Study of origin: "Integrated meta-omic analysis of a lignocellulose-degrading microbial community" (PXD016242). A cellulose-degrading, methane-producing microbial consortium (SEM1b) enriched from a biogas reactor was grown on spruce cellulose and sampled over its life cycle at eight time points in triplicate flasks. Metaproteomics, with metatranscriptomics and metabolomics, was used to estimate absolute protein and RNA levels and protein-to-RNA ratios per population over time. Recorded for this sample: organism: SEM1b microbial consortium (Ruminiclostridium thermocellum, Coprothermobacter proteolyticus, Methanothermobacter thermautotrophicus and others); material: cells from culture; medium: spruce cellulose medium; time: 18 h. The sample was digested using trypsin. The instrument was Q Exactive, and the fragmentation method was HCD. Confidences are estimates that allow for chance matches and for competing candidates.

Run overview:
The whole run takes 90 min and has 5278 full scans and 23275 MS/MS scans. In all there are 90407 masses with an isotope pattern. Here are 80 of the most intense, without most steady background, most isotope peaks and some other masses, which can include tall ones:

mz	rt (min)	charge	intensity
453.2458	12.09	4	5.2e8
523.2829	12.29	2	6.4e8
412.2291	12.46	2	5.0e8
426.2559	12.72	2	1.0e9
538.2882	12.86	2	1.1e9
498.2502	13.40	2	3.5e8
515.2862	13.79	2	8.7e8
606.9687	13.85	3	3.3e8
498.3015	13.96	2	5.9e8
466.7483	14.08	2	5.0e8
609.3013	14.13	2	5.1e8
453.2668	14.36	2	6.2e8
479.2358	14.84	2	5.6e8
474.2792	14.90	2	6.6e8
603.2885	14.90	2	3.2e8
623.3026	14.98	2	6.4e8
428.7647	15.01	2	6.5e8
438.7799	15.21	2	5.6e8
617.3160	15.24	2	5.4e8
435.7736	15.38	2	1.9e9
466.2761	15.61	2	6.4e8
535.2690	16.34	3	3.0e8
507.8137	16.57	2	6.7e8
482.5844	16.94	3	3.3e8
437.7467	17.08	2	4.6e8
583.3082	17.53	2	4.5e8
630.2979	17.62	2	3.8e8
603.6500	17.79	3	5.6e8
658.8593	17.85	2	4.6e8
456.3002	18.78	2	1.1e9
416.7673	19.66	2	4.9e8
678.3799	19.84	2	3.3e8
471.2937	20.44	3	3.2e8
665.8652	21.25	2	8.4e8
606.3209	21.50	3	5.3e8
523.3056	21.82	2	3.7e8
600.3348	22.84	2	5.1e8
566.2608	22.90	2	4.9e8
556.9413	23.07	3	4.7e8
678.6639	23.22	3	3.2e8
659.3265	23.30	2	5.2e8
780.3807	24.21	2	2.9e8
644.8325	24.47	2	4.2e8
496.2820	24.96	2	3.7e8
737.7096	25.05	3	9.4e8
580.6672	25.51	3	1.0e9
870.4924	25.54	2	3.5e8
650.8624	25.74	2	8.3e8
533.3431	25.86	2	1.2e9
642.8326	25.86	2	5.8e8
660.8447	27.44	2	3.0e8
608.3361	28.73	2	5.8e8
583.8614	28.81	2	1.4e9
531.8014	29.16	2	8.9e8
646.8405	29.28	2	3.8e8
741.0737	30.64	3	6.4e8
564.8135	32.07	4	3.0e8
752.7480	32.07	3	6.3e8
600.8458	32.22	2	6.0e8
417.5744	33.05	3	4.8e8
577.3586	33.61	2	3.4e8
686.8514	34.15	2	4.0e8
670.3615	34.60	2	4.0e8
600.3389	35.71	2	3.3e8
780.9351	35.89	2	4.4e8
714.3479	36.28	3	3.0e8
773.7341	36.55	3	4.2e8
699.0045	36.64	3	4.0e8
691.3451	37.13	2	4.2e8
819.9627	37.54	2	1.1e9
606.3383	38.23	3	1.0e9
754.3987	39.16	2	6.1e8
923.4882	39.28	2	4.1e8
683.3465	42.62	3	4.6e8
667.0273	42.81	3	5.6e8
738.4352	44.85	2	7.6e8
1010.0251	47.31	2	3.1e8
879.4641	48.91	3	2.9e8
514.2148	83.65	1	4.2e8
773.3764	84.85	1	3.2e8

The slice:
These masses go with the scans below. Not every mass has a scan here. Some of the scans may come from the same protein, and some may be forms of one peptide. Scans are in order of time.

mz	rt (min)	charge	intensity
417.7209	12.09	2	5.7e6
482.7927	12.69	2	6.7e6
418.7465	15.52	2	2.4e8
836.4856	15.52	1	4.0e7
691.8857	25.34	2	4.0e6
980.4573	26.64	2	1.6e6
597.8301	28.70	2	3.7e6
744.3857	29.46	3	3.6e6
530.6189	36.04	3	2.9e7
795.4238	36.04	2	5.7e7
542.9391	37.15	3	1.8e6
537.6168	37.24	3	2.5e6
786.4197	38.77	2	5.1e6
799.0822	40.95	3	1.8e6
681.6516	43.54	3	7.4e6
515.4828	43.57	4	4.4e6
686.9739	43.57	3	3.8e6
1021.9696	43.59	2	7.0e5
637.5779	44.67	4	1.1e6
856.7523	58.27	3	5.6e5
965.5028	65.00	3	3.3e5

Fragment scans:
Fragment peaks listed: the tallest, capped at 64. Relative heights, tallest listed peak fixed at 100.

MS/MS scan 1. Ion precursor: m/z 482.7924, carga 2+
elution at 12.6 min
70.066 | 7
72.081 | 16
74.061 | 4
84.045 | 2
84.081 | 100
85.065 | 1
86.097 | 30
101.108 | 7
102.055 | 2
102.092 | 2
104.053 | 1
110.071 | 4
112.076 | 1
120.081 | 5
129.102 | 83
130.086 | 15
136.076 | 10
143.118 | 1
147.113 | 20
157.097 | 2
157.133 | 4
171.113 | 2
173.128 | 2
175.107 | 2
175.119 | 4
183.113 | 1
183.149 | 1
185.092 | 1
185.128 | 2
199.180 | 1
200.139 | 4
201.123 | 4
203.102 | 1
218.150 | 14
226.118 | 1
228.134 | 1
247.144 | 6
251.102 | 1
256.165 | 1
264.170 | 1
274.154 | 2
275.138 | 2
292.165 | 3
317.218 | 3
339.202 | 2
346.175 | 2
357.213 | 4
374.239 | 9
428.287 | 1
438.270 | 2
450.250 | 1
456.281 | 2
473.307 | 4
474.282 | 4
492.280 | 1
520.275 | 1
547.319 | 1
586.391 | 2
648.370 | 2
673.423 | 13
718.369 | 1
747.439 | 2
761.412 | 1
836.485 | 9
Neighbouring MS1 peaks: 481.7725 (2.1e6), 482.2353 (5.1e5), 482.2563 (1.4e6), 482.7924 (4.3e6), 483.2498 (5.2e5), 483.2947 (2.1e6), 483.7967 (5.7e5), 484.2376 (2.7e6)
Shortlist:
1. KYSLVGVAK	near certain, 99%
Interpreted peaks:
72.081	imm V
84.081	imm K-NH3
86.097	imm L/I
101.108	a1
129.102	y1-H2O
130.086	y1-NH3
136.076	imm Y
143.118	internal VA-CO
147.113	y1
157.097	internal VG
171.113	internal VA
200.139	y2-H2O
201.123	y2-NH3
218.150	y2
228.134	internal GVA
251.102	internal YS
256.165	internal VGV
264.170	a2
274.154	b2-H2O
275.138	b2-NH3
292.165	b2
317.218	y3
357.213	y4-NH3
374.239	y4
456.281	y5-NH3
473.307	y5
474.282	precursor-NH3^2+
492.280	b4
586.391	y6
648.370	b6
673.423	y7
747.439	b7
836.485	y8

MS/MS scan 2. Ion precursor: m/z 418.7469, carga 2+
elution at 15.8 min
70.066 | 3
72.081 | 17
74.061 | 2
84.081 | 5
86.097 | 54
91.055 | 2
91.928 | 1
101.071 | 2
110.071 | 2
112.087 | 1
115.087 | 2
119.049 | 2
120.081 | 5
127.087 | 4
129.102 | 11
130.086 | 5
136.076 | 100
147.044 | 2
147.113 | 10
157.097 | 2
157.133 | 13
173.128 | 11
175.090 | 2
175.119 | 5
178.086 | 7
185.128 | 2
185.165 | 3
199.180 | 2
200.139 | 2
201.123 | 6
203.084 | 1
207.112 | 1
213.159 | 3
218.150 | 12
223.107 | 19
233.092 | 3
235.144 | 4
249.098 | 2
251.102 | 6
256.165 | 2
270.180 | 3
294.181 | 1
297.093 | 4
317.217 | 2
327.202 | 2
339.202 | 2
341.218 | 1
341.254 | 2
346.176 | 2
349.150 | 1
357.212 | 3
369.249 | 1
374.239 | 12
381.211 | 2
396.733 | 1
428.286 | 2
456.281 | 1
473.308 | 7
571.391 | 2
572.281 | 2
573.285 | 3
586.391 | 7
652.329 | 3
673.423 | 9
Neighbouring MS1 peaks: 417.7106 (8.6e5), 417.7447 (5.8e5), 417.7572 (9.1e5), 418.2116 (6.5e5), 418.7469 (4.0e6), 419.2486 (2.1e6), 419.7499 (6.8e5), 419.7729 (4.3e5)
Relative to scan 1, the neutral mass is about 128.09 Da lighter. Shared peaks include that scan's y1, y2, y3, y4, y5, y6 and y7.
Shortlist:
1. YSLVGVAK	near certain, 99%
Interpreted peaks:
72.081	imm V
84.081	imm K-NH3
86.097	imm L/I
129.102	y1-H2O
130.086	y1-NH3
136.076	imm Y
147.113	y1
157.097	internal VG
185.165	internal LV-CO
200.139	y2-H2O
201.123	y2-NH3
213.159	internal LV
218.150	y2
223.107	a2
233.092	b2-H2O
251.102	b2
256.165	internal VGV
270.180	internal LVG
317.217	y3
327.202	internal VGVA
346.176	b3-H2O
357.212	y4-NH3
369.249	internal LVGV
374.239	y4
456.281	y5-NH3
473.308	y5
586.391	y6
673.423	y7

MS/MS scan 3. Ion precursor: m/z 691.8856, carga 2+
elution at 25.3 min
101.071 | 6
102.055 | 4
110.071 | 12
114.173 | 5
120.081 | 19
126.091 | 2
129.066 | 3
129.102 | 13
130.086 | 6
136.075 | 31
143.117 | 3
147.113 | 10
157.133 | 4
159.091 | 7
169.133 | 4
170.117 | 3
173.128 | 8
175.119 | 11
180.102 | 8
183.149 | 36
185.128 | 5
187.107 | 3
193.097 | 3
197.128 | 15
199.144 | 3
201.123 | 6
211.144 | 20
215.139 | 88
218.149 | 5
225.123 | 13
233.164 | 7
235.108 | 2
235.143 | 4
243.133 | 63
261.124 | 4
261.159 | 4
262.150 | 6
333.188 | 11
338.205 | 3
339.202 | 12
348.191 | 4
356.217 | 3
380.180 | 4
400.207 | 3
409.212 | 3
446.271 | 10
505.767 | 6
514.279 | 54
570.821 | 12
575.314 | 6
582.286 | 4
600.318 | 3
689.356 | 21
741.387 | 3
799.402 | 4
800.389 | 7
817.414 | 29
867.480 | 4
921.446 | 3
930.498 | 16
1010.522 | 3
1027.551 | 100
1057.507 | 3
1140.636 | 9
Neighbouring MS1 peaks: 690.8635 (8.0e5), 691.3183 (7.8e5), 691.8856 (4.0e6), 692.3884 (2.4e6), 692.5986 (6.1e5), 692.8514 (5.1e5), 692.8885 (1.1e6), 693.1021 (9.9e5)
Shortlist:
1. EILPLQNEIASR	near certain, 99%
Interpreted peaks:
101.071	imm Q
102.055	a1
157.133	internal IA-CO
175.119	y1
183.149	internal LP-CO
185.128	internal IA
211.144	internal LP
215.139	a2
225.123	b2-H2O
243.133	b2
262.150	y2
333.188	y3
338.205	b3-H2O
339.202	internal PLQ
356.217	b3
400.207	y7-H2O^2+
409.212	y7^2+
446.271	y4
505.767	y9-NH3^2+
514.279	y9^2+
570.821	y10^2+
575.314	y5
582.286	internal PLQNE
689.356	y6
799.402	y7-H2O
800.389	y7-NH3
817.414	y7
930.498	y8
1010.522	y9-NH3
1027.551	y9
1140.636	y10

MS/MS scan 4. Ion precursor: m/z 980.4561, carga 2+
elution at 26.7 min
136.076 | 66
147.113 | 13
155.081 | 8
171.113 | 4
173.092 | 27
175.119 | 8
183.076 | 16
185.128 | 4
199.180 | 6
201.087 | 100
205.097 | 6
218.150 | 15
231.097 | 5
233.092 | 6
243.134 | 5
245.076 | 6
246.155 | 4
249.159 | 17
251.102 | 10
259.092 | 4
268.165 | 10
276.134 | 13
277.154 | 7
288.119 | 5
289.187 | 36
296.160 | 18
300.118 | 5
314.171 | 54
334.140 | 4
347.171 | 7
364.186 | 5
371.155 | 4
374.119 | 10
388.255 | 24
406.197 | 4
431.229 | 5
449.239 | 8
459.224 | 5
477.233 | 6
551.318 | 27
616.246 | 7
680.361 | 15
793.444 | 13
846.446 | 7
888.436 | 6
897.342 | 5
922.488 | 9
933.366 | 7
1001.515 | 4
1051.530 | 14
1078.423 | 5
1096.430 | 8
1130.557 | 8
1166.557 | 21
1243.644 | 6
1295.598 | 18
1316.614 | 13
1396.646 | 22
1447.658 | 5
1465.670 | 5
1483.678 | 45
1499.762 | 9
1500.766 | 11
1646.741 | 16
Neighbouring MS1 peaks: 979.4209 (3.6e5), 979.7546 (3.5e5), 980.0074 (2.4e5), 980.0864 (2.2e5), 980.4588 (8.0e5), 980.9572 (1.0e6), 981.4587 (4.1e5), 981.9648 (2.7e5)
Shortlist:
1. EALYSTEDEELEYVAAK	near certain, 99%
Interpreted peaks:
136.076	imm Y
147.113	y1
171.113	internal VA
173.092	a2
183.076	b2-H2O
185.128	internal AL
201.087	b2
218.150	y2
231.097	internal TE
233.092	internal YS-H2O
243.134	internal EL
245.076	internal ED
249.159	internal LY-CO
251.102	internal YS
259.092	internal EE
277.154	internal LY
289.187	y3
296.160	b3-H2O
314.171	b3
364.186	internal LYS
374.119	internal EDE
388.255	y4
406.197	internal LEY
449.239	a4
459.224	b4-H2O
477.233	b4
551.318	y5
680.361	y6
793.444	y7
922.488	y8
1051.530	y9
1166.557	y10
1295.598	y11
1396.646	y12
1465.670	y13-H2O
1483.678	y13
1646.741	y14

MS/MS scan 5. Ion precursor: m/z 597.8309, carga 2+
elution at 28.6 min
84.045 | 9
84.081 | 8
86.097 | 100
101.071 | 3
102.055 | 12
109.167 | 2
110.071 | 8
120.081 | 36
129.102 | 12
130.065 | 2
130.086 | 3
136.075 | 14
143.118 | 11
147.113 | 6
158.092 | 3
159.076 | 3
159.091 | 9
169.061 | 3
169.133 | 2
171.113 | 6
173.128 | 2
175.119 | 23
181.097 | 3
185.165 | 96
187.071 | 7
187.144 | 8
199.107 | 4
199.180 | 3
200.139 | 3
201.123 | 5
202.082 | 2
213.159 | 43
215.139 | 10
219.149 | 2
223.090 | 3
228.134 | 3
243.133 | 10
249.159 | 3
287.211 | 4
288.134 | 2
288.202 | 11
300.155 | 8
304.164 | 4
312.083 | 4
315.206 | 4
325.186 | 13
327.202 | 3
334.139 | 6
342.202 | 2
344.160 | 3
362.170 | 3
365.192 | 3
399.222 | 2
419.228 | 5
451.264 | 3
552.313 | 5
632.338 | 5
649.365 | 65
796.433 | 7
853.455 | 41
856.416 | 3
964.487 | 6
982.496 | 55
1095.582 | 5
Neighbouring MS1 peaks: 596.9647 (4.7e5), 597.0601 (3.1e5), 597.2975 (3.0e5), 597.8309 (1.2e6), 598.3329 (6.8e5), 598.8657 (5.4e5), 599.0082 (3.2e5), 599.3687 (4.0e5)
Shortlist:
1. VLEGFPTYLR	near certain, 99%
Interpreted peaks:
84.045	imm E-H2O
86.097	imm L/I
102.055	imm E
120.081	imm F
136.075	imm Y
158.092	y1-NH3
159.076	internal EG-CO
169.061	internal EG-H2O
171.113	internal PT-CO
175.119	y1
181.097	internal PT-H2O
185.165	a2
187.071	internal EG
199.107	internal PT
213.159	b2
215.139	internal LE-CO
243.133	internal LE
288.202	y2
300.155	internal LEG
325.186	y5^2+
334.139	internal EGF
342.202	b3
344.160	internal PTY-H2O
362.170	internal PTY
399.222	b4
451.264	y3
552.313	y4
632.338	y5-NH3
649.365	y5
796.433	y6
853.455	y7
964.487	y8-H2O
982.496	y8
1095.582	y9

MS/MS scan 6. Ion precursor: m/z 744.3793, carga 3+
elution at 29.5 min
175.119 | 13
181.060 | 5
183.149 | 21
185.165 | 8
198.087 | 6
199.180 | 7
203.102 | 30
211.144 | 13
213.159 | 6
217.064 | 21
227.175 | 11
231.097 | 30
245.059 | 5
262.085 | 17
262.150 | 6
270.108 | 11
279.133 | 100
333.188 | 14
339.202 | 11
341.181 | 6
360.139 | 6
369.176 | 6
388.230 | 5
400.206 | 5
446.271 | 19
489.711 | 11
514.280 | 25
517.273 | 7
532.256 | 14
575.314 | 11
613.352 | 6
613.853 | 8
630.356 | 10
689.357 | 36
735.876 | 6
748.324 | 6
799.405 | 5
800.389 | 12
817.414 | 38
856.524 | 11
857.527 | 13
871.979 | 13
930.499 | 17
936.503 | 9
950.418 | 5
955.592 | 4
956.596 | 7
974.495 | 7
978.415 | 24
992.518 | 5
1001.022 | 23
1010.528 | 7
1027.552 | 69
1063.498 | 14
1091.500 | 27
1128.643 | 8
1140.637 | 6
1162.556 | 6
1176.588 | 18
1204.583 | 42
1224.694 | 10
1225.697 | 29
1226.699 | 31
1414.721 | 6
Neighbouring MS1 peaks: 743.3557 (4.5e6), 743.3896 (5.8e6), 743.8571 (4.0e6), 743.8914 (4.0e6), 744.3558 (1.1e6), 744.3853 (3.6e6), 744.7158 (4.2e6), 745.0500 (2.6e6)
Relative to scan 3, the neutral mass is about 848.36 Da heavier. Shared peaks include that scan's y4, y5, y6, y7, y8, y9, y9^2+ and y10. Moved by the same mass: that scan's b2 to 1091.500 (b9 here), b3 to 1204.583 (b10 here).
Shortlist:
1. TEEEGFREILPLQNEIASR	near certain, 99%
Interpreted peaks:
175.119	y1
183.149	internal LP-CO
199.180	internal IL-CO
203.102	a2
211.144	internal LP
227.175	internal IL
231.097	b2
262.150	y2
333.188	y3
339.202	internal PLQ
360.139	b3
400.206	y7-H2O^2+
446.271	y4
489.711	b8^2+
514.280	y9^2+
575.314	y5
689.357	y6
799.405	y7-H2O
800.389	y7-NH3
817.414	y7
871.979	y15^2+
930.499	y8
936.503	y16^2+
950.418	a8
978.415	b8
992.518	y17-NH3^2+
1001.022	y17^2+
1010.528	y9-NH3
1027.552	y9
1063.498	a9
1091.500	b9
1140.637	y10
1176.588	a10
1204.583	b10
1414.721	b12

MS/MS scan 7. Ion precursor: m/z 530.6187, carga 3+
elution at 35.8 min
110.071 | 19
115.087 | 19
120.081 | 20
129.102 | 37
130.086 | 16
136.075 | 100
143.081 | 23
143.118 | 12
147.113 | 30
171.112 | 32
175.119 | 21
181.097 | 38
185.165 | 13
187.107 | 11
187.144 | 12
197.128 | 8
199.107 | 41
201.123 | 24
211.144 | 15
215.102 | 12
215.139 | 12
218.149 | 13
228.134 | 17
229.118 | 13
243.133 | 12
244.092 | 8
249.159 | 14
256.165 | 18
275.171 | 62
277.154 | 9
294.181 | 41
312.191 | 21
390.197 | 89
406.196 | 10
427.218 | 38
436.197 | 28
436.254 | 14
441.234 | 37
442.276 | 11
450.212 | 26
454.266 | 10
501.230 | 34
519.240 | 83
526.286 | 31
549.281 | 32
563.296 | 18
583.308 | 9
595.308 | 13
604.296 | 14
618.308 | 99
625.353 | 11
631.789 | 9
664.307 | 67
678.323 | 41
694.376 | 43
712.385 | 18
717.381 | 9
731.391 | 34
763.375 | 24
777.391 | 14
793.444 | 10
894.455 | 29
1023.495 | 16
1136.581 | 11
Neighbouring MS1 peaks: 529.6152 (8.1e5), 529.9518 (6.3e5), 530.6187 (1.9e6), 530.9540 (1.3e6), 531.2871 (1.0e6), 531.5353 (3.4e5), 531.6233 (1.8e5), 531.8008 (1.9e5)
Shortlist:
1. AALPTIEYLVEN(+0.98)GAK	near certain, 99%
Interpreted peaks:
115.087	a2
129.102	y1-H2O
130.086	y1-NH3
136.075	imm Y
143.081	b2
147.113	y1
171.112	internal PT-CO
181.097	internal PT-H2O
187.144	internal TI-CO
197.128	internal TI-H2O
199.107	internal PT
201.123	y2-NH3
211.144	internal LP
215.139	internal TI
218.149	y2
229.118	internal VE
243.133	internal IE
244.092	internal N(+0.98)GA
249.159	internal YL-CO
256.165	b3
275.171	y3
277.154	internal YL
294.181	internal LPT-H2O
312.191	internal LPT
390.197	y4
406.196	internal IEY
436.254	b5-H2O
441.234	internal PTIE
454.266	b5
501.230	y5-H2O
519.240	y5
604.296	internal PTIEY
618.308	y6
717.381	internal PTIEYL
731.391	y7
894.455	y8
1023.495	y9
1136.581	y10

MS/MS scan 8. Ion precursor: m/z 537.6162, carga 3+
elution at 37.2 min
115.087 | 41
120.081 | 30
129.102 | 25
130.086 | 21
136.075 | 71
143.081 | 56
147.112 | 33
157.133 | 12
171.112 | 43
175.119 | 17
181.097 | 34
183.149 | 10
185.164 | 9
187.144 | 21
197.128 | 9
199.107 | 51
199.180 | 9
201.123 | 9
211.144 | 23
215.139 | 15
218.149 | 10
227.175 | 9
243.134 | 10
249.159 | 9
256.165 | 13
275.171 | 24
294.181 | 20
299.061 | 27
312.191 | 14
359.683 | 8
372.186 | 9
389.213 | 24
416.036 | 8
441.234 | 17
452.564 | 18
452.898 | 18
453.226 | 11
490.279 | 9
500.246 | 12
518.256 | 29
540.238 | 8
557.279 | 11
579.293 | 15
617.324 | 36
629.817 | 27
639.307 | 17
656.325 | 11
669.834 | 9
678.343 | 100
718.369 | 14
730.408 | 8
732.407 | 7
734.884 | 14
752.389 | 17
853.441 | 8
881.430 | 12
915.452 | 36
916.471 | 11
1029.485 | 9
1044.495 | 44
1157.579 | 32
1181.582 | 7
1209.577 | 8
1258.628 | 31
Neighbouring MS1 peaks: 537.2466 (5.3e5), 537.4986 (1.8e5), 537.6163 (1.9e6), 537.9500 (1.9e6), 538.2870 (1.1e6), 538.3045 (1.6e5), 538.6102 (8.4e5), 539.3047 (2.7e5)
Relative to scan 7, this peptide measures about 20.99 Da heavier. Shared peaks include scan 7's b2, b3, y1, y2 and y3. Shifted by that mass: scan 7's y5 to 540.238, y6 to 639.307, y7 to 752.389, y8 to 915.452, y9 to 1044.495.
Shortlist:
1. AALPTIEYLVENGAK with a sodium ion in place of a proton (+21.982 Da) (unlocalised)	very likely, 90%
Interpreted peaks:
115.087	a2
129.102	y1-H2O
130.086	y1-NH3
136.075	imm Y
143.081	b2
147.112	y1
171.112	internal PT-CO
181.097	internal PT-H2O
183.149	internal LP-CO
187.144	internal TI-CO
197.128	internal TI-H2O
199.107	internal PT
201.123	y2-NH3
211.144	internal LP
215.139	internal TI
218.149	y2
243.134	internal IE
256.165	b3
275.171	y3
294.181	internal LPT-H2O
312.191	internal LPT
372.186	y4-NH3
389.213	y4
441.234	internal PTIE
452.564	y12^3+
452.898	y12^3+ iso1
540.238	y5
579.293	y10^2+
629.817	y11^2+
639.307	y6
669.834	y12-NH3^2+
678.343	y12^2+
734.884	y13^2+
752.389	y7
915.452	y8
1044.495	y9
1157.579	y10
1258.628	y11

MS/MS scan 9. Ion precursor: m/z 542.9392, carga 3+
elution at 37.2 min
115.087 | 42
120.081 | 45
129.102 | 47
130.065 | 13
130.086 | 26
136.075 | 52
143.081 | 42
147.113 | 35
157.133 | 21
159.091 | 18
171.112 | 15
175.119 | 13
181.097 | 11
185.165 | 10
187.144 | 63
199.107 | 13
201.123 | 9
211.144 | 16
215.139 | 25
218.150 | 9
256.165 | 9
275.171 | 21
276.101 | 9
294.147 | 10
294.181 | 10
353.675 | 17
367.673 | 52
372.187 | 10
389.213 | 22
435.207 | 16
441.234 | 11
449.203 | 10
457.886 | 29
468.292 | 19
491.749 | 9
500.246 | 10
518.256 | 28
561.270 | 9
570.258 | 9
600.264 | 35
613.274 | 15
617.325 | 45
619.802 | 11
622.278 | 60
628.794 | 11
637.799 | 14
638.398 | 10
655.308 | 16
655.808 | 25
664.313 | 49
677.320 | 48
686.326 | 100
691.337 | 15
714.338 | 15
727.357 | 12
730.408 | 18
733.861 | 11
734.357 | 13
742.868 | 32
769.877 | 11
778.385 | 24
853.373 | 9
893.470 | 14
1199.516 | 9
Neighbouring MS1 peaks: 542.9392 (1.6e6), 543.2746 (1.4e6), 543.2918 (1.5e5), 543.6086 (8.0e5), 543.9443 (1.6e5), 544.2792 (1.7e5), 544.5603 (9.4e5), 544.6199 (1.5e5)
Against scan 8, the neutral mass is about 15.97 Da heavier. The peaks in common include scan 8's b2, b3, y1, y2, y3 and y4. Moved by the same mass, divided by the ion's charge: scan 8's y11^2+ to 637.799, y12^2+ to 686.326, y12^3+ to 457.886, y13^2+ to 742.868.
Shortlist:
1. AALPTIEYLVENGAK plus a calcium ion in place of two protons (+37.947 Da), site not determined	very likely, 90%
Interpreted peaks:
115.087	a2
129.102	y1-H2O
130.086	y1-NH3
136.075	imm Y
143.081	b2
147.113	y1
171.112	internal PT-CO
181.097	internal PT-H2O
187.144	internal TI-CO
199.107	internal PT
201.123	y2-NH3
211.144	internal LP
215.139	internal TI
218.150	y2
256.165	b3
275.171	y3
372.187	y4-NH3
389.213	y4
457.886	y12^3+
500.246	y5-H2O
518.256	y5
617.325	y6
628.794	y11-H2O^2+
637.799	y11^2+
677.320	y12-H2O^2+
686.326	y12^2+
730.408	y7
733.861	y13-H2O^2+
734.357	y13-NH3^2+
742.868	y13^2+
769.877	y14-NH3^2+
778.385	y14^2+
893.470	y8

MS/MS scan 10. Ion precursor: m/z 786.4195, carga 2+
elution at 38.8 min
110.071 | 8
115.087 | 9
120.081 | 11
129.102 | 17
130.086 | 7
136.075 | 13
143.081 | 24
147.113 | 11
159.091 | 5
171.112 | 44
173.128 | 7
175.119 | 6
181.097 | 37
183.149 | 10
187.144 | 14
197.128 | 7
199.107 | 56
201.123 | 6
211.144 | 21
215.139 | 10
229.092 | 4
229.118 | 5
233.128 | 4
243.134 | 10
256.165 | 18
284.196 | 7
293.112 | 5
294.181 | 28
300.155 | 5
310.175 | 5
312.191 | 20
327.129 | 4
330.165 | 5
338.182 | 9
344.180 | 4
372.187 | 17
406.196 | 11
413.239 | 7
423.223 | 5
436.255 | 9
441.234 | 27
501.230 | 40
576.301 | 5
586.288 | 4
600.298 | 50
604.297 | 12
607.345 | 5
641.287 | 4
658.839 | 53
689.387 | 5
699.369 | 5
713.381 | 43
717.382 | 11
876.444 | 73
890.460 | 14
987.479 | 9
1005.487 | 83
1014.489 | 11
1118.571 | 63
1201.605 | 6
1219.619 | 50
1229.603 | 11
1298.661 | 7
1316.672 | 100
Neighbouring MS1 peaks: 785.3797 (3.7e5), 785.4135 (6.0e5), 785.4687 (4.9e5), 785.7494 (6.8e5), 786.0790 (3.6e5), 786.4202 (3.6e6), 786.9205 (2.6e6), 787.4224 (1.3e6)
Relative to scan 7, the neutral mass is about 18.01 Da lighter. Recurring here: scan 7's b2, b3 and y1. Shifted by that mass: that scan's y4 to 372.187, y5 to 501.230, y6 to 600.298, y7 to 713.381, y8 to 876.444.
Shortlist:
1. AALPTIEYLVEN(-17.03)GAK	likely, 65%
Interpreted peaks:
115.087	a2
129.102	y1-H2O
130.086	y1-NH3
136.075	imm Y
143.081	b2
147.113	y1
171.112	internal PT-CO
181.097	internal PT-H2O
183.149	internal LP-CO
187.144	internal TI-CO
197.128	internal TI-H2O
199.107	internal PT
201.123	y2-NH3
211.144	internal LP
215.139	internal TI
229.118	internal VE
243.134	internal IE
256.165	b3
293.112	internal EY
294.181	internal LPT-H2O
312.191	internal LPT
344.180	internal TIE
372.187	y4
406.196	internal IEY
436.255	b5-H2O
441.234	internal PTIE
501.230	y5
600.298	y6
604.297	internal PTIEY
658.839	y12^2+
713.381	y7
717.382	internal PTIEYL
876.444	y8
987.479	y9-H2O
1005.487	y9
1118.571	y10
1201.605	y11-H2O
1219.619	y11
1298.661	y12-H2O
1316.672	y12

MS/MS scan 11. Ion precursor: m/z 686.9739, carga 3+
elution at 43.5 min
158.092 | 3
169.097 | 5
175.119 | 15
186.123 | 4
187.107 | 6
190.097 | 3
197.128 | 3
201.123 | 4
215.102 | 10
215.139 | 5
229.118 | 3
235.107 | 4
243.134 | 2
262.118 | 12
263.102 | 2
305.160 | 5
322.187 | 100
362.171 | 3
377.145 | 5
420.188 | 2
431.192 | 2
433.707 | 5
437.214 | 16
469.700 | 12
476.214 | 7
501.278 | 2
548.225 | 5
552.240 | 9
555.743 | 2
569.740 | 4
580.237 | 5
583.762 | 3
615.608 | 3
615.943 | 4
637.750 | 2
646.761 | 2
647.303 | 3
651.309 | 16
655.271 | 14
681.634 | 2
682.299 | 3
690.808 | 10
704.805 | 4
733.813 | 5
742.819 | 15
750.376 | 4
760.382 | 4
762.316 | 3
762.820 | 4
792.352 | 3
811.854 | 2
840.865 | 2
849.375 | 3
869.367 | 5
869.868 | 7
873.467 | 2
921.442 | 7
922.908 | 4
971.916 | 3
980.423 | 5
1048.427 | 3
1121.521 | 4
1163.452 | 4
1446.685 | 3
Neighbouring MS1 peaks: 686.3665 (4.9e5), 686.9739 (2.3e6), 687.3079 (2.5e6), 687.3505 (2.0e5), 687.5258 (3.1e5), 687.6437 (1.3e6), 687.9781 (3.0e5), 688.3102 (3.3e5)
Shortlist:
1. VDFNVPLDAEGNVVDDFR with a calcium ion in place of two protons (+37.947 Da) (unlocalised)	very likely, 90%
Interpreted peaks:
158.092	y1-NH3
175.119	y1
187.107	a2
197.128	internal VP
215.102	b2
235.107	internal DF-CO
262.118	internal FN
263.102	internal DF
305.160	y2-NH3
322.187	y2
362.171	b3
377.145	internal DFN
420.188	y3-NH3
437.214	y3
476.214	b4
552.240	y4
615.608	y16^3+
615.943	y16^3+ iso1
637.750	y11^2+
651.309	y5
733.813	y13-H2O^2+
742.819	y13^2+
750.376	y6
792.352	y14^2+
840.865	y15-NH3^2+
849.375	y15^2+
921.442	y8
922.908	y16^2+
971.916	y17-NH3^2+
980.423	y17^2+
1121.521	y10

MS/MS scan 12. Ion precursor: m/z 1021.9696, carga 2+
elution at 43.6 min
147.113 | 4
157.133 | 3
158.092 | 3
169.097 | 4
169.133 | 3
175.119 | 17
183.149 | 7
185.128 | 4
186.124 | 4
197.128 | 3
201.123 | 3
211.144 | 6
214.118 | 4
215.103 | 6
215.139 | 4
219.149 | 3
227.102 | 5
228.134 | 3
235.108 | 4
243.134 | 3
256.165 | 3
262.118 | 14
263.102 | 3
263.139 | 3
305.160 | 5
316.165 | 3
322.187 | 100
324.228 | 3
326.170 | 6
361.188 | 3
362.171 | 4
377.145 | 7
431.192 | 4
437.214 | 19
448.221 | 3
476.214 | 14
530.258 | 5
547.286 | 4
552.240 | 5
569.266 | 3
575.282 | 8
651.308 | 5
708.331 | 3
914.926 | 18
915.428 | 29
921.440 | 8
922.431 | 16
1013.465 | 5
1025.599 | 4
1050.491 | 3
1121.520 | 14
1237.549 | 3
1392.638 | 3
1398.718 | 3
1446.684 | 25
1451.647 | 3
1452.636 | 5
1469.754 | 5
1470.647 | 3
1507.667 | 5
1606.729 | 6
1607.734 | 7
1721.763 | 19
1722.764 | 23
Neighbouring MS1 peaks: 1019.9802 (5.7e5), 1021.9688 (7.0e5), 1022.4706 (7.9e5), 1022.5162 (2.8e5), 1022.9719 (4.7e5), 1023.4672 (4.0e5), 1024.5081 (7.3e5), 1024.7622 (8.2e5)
Against scan 11, the neutral mass is about 15.98 Da lighter. Recurring here: that scan's b4, y1, y2, y3, y4, y5, y8 and y10. Shifted by that mass, divided by the ion's charge: scan 11's y16^2+ to 914.926.
Shortlist:
1. VDFNVPLDAEGNVVDDFR plus a sodium ion in place of a proton (+21.982 Da), site not determined	very likely, 90%
Interpreted peaks:
158.092	y1-NH3
169.133	internal VP-CO
175.119	y1
183.149	internal PL-CO
186.124	internal NV-CO
197.128	internal VP
211.144	internal PL
214.118	internal NV
215.103	b2
235.108	internal DF-CO
262.118	internal FN
263.102	internal DF
305.160	y2-NH3
322.187	y2
361.188	internal FNV
362.171	b3
377.145	internal DFN
437.214	y3
448.221	a4
476.214	b4
547.286	a5
552.240	y4
575.282	b5
651.308	y5
914.926	y16^2+
915.428	y16^2+ iso1
921.440	y8
922.431	b8
1013.465	precursor-NH3^2+
1050.491	y9
1121.520	y10
1392.638	b13
1451.647	y13-NH3
1606.729	b15
1607.734	b15 iso1
1721.763	b16
1722.764	b16 iso1

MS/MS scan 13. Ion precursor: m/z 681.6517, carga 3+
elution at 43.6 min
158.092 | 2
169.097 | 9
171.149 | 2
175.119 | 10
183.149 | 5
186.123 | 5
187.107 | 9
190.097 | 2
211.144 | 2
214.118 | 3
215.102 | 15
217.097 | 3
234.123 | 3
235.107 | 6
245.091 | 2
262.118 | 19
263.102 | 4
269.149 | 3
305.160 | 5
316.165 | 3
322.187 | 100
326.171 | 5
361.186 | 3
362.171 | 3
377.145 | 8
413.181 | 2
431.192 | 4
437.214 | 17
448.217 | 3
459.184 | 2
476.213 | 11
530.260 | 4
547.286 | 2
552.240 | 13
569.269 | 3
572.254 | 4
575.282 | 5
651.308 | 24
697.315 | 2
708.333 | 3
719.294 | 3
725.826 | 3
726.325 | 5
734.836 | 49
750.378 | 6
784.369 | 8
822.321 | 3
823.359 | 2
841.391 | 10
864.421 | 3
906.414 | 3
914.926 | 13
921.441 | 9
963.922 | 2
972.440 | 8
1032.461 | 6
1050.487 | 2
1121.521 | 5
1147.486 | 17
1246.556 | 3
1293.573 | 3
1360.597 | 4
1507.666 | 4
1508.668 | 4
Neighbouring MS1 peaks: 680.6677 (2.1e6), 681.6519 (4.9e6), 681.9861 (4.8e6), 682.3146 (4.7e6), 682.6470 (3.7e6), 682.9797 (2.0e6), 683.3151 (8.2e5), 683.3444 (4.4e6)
The same neutral mass as scan 12, at another charge and at about the same time. The peaks in common include scan 12's y2, y3, y4, y5, y8, y9, y10 and y16^2+.
Shortlist:
1. VDFNVPLDAEGNVVDDFR with a sodium ion in place of a proton (+21.982 Da); the site is not settled	very likely, 90%
Interpreted peaks:
158.092	y1-NH3
175.119	y1
183.149	internal PL-CO
186.123	internal NV-CO
187.107	a2
211.144	internal PL
214.118	internal NV
215.102	b2
234.123	internal FN-CO
235.107	internal DF-CO
262.118	internal FN
263.102	internal DF
305.160	y2-NH3
322.187	y2
361.186	internal FNV
362.171	b3
377.145	internal DFN
437.214	y3
448.217	a4
459.184	b4-NH3
476.213	b4
547.286	a5
552.240	y4
575.282	b5
651.308	y5
725.826	y13-H2O^2+
726.325	y13-NH3^2+
734.836	y13^2+
750.378	y6
784.369	y14^2+
841.391	y15^2+
864.421	y7
906.414	y16-NH3^2+
914.926	y16^2+
921.441	y8
963.922	y17-NH3^2+
972.440	y17^2+
1050.487	y9
1121.521	y10
1293.573	b12

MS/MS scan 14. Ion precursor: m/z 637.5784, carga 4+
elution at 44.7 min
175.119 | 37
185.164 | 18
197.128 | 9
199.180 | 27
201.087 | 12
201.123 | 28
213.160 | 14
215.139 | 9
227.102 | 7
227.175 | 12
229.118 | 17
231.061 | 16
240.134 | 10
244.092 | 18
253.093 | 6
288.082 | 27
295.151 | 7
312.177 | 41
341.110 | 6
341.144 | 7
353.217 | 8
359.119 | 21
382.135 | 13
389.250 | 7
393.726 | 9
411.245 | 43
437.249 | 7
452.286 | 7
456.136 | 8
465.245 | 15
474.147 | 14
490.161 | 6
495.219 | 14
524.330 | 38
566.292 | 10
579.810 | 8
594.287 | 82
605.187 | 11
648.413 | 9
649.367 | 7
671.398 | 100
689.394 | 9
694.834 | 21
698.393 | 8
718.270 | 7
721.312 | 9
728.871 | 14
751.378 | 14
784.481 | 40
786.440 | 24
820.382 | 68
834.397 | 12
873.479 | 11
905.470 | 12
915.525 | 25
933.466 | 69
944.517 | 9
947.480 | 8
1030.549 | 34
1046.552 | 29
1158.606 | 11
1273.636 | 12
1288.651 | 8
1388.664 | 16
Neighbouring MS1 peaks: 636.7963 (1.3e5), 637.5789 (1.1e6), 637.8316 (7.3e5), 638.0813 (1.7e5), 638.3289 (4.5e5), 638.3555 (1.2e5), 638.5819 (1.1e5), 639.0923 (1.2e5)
Shortlist:
1. VLDHEPEILIDDGADMIFLVHR	near certain, 99%
Interpreted peaks:
175.119	y1
185.164	a2
199.180	internal IL-CO
201.123	internal LD-CO
213.160	b2
227.102	internal EP
227.175	internal IL
229.118	internal LD
231.061	internal DD
244.092	internal DGA
253.093	internal DH
288.082	internal DDG
295.151	y2-NH3
312.177	y2
359.119	internal DDGA
382.135	internal DHE
411.245	y3
437.249	a4
465.245	b4
495.219	internal LDHE
524.330	y4
566.292	a5
579.810	y10^2+
594.287	b5
671.398	y5
694.834	y12^2+
751.378	y13^2+
784.481	y6
820.382	b7
905.470	a8
915.525	y7
933.466	b8
1030.549	y8
1046.552	b9
1158.606	y10
1273.636	y11
1388.664	y12

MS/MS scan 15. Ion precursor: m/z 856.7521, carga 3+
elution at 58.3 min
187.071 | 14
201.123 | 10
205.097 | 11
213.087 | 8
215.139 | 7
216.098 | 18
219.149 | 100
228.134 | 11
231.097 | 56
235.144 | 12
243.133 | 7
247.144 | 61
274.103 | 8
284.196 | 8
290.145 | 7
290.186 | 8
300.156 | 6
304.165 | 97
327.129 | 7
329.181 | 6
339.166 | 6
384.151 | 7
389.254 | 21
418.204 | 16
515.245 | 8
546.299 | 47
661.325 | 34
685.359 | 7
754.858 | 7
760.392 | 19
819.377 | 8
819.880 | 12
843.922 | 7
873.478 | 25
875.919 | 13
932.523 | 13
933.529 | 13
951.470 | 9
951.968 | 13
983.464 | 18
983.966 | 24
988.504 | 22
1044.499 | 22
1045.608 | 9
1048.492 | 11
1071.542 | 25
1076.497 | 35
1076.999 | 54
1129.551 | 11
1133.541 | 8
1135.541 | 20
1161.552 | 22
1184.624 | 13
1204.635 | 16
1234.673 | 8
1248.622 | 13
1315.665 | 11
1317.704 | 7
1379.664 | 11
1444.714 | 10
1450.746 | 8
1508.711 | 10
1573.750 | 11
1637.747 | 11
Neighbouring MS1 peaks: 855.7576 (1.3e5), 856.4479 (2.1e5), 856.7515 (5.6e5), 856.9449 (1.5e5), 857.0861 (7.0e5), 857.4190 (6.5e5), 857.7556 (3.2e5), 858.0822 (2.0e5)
Shortlist:
1. VFGIGESQLEEMIM(+15.99)DLVDKQDR	near certain, 99%
Interpreted peaks:
187.071	internal GE
205.097	internal FG
215.139	internal LE-CO
216.098	internal SQ
219.149	a2
228.134	internal GIG
243.133	internal LE
247.144	b2
274.103	internal GES
290.145	y2
300.156	internal IGE
304.165	b3
329.181	internal SQL
418.204	y3
546.299	y4
661.325	y5
754.858	y12^2+
760.392	y6
819.377	y13^2+
819.880	y13^2+ iso1
843.922	y14-CH4SO^2+
873.478	y7
875.919	y14^2+
951.470	y16-CH4SO^2+
951.968	y16-CH4SO^2+ iso1
983.464	y16^2+
983.966	y16^2+ iso1
988.504	y8
1044.499	y18-CH4SO^2+
1071.542	y9-CH4SO
1076.497	y18^2+
1076.999	y18^2+ iso1
1129.551	y20-CH4SO^2+
1135.541	y9
1161.552	y20^2+
1184.624	y10-CH4SO
1248.622	y10
1315.665	y11-CH4SO
1379.664	y11
1444.714	y12-CH4SO
1508.711	y12
1573.750	y13-CH4SO
1637.747	y13

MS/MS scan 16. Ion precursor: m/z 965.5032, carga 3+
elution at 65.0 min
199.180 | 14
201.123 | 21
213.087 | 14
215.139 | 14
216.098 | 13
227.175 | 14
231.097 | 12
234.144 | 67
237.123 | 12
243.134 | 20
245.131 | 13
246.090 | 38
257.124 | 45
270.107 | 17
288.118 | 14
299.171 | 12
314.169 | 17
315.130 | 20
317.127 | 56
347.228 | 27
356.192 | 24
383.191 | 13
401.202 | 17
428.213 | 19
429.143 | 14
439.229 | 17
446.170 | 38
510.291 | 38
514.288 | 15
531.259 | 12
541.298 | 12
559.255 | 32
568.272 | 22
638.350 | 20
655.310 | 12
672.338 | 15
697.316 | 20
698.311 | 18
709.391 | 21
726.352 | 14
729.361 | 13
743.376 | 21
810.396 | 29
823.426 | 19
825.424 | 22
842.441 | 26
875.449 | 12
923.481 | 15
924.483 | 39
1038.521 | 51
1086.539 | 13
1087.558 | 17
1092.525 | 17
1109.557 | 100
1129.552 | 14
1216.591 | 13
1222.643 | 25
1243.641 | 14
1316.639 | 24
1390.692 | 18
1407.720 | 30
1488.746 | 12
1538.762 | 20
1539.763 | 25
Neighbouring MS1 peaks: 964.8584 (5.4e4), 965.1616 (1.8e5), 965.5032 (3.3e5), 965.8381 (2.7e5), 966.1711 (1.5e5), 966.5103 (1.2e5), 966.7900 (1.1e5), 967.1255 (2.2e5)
Shortlist:
1. MNAEILAVGTELLMGQIANTNAQYISK picked at isotope +1	near certain, 99%
Interpreted peaks:
199.180	internal IL-CO
201.123	internal IS
213.087	internal TE-H2O
215.139	internal EI-CO
216.098	internal NT
227.175	internal IL
231.097	internal TE
234.144	y2
243.134	internal EI
245.131	internal LM
246.090	b2
270.107	internal GTE-H2O
288.118	internal GTE
299.171	internal GQI
314.169	internal AEI
315.130	internal NAE
317.127	b3
347.228	y3
401.202	internal GTEL
428.213	internal NAEI
429.143	b4-NH3
446.170	b4
510.291	y4
531.259	a5
559.255	b5
638.350	y5
655.310	b6-NH3
672.338	b6
709.391	y6
726.352	b7-NH3
743.376	b7
823.426	y7
825.424	b8-NH3
842.441	b8
924.483	y8
1038.521	y9
1092.525	y10-NH3
1109.557	y10
1129.552	b11
1222.643	y11
1390.692	y13-NH3
1407.720	y13
1538.762	y14
1539.763	y14 iso1

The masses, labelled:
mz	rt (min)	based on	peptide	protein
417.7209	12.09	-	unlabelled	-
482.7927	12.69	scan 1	KYSLVGVAK	pgk
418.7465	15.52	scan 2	YSLVGVAK	pgk
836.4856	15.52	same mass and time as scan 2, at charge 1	YSLVGVAK	pgk
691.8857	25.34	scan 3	EILPLQNEIASR	cinA
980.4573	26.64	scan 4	EALYSTEDEELEYVAAK	cinA
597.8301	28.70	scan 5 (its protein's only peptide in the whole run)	VLEGFPTYLR	NurA domain-containing protein (B5Y866) (rests on one peptide)
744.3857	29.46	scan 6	TEEEGFREILPLQNEIASR	cinA
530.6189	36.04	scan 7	AALPTIEYLVEN(+0.98)GAK	pgk
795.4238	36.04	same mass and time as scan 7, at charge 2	AALPTIEYLVEN(+0.98)GAK	pgk
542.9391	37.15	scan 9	AALPTIEYLVENGAK plus a calcium ion in place of two protons (+37.947 Da), site not determined	pgk
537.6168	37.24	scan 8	AALPTIEYLVENGAK plus a sodium ion in place of a proton (+21.982 Da), site not determined	pgk
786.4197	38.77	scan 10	AALPTIEYLVEN(-17.03)GAK (uncertain)	pgk, if the peptide is right
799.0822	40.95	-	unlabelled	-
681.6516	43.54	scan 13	VDFNVPLDAEGNVVDDFR with a sodium ion in place of a proton (+21.982 Da) (unlocalised)	pgk
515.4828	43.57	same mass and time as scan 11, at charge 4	VDFNVPLDAEGNVVDDFR with a calcium ion in place of two protons (+37.947 Da); the site is not settled	pgk
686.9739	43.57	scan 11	VDFNVPLDAEGNVVDDFR, carrying a calcium ion in place of two protons (+37.947 Da) at an undetermined site	pgk
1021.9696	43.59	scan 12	VDFNVPLDAEGNVVDDFR, carrying a sodium ion in place of a proton (+21.982 Da) at an undetermined site	pgk
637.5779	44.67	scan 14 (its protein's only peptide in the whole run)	VLDHEPEILIDDGADMIFLVHR	MTH_1636 (rests on one peptide)
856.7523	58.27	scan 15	VFGIGESQLEEMIM(+15.99)DLVDKQDR	cinA
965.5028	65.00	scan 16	MNAEILAVGTELLMGQIANTNAQYISK picked at isotope +1	cinA

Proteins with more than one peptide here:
- Scans 1, 2, 7, 8, 9, 11, 12 and 13: 4 peptides of Phosphoglycerate kinase (pgk, B5Y8I0, Coprothermobacter proteolyticus). These scans cover residues 20-37, 40-54 and 71-79 of its 393 residues. Scan 10 may belong here too.
- Scans 3, 4, 6, 15 and 16: 5 peptides of Putative competence-damage inducible protein (cinA, A3DEA5, Acetivibrio thermocellus). These scans cover residues 1-27, 183-204, 226-244 and 247-263 of its 413 residues.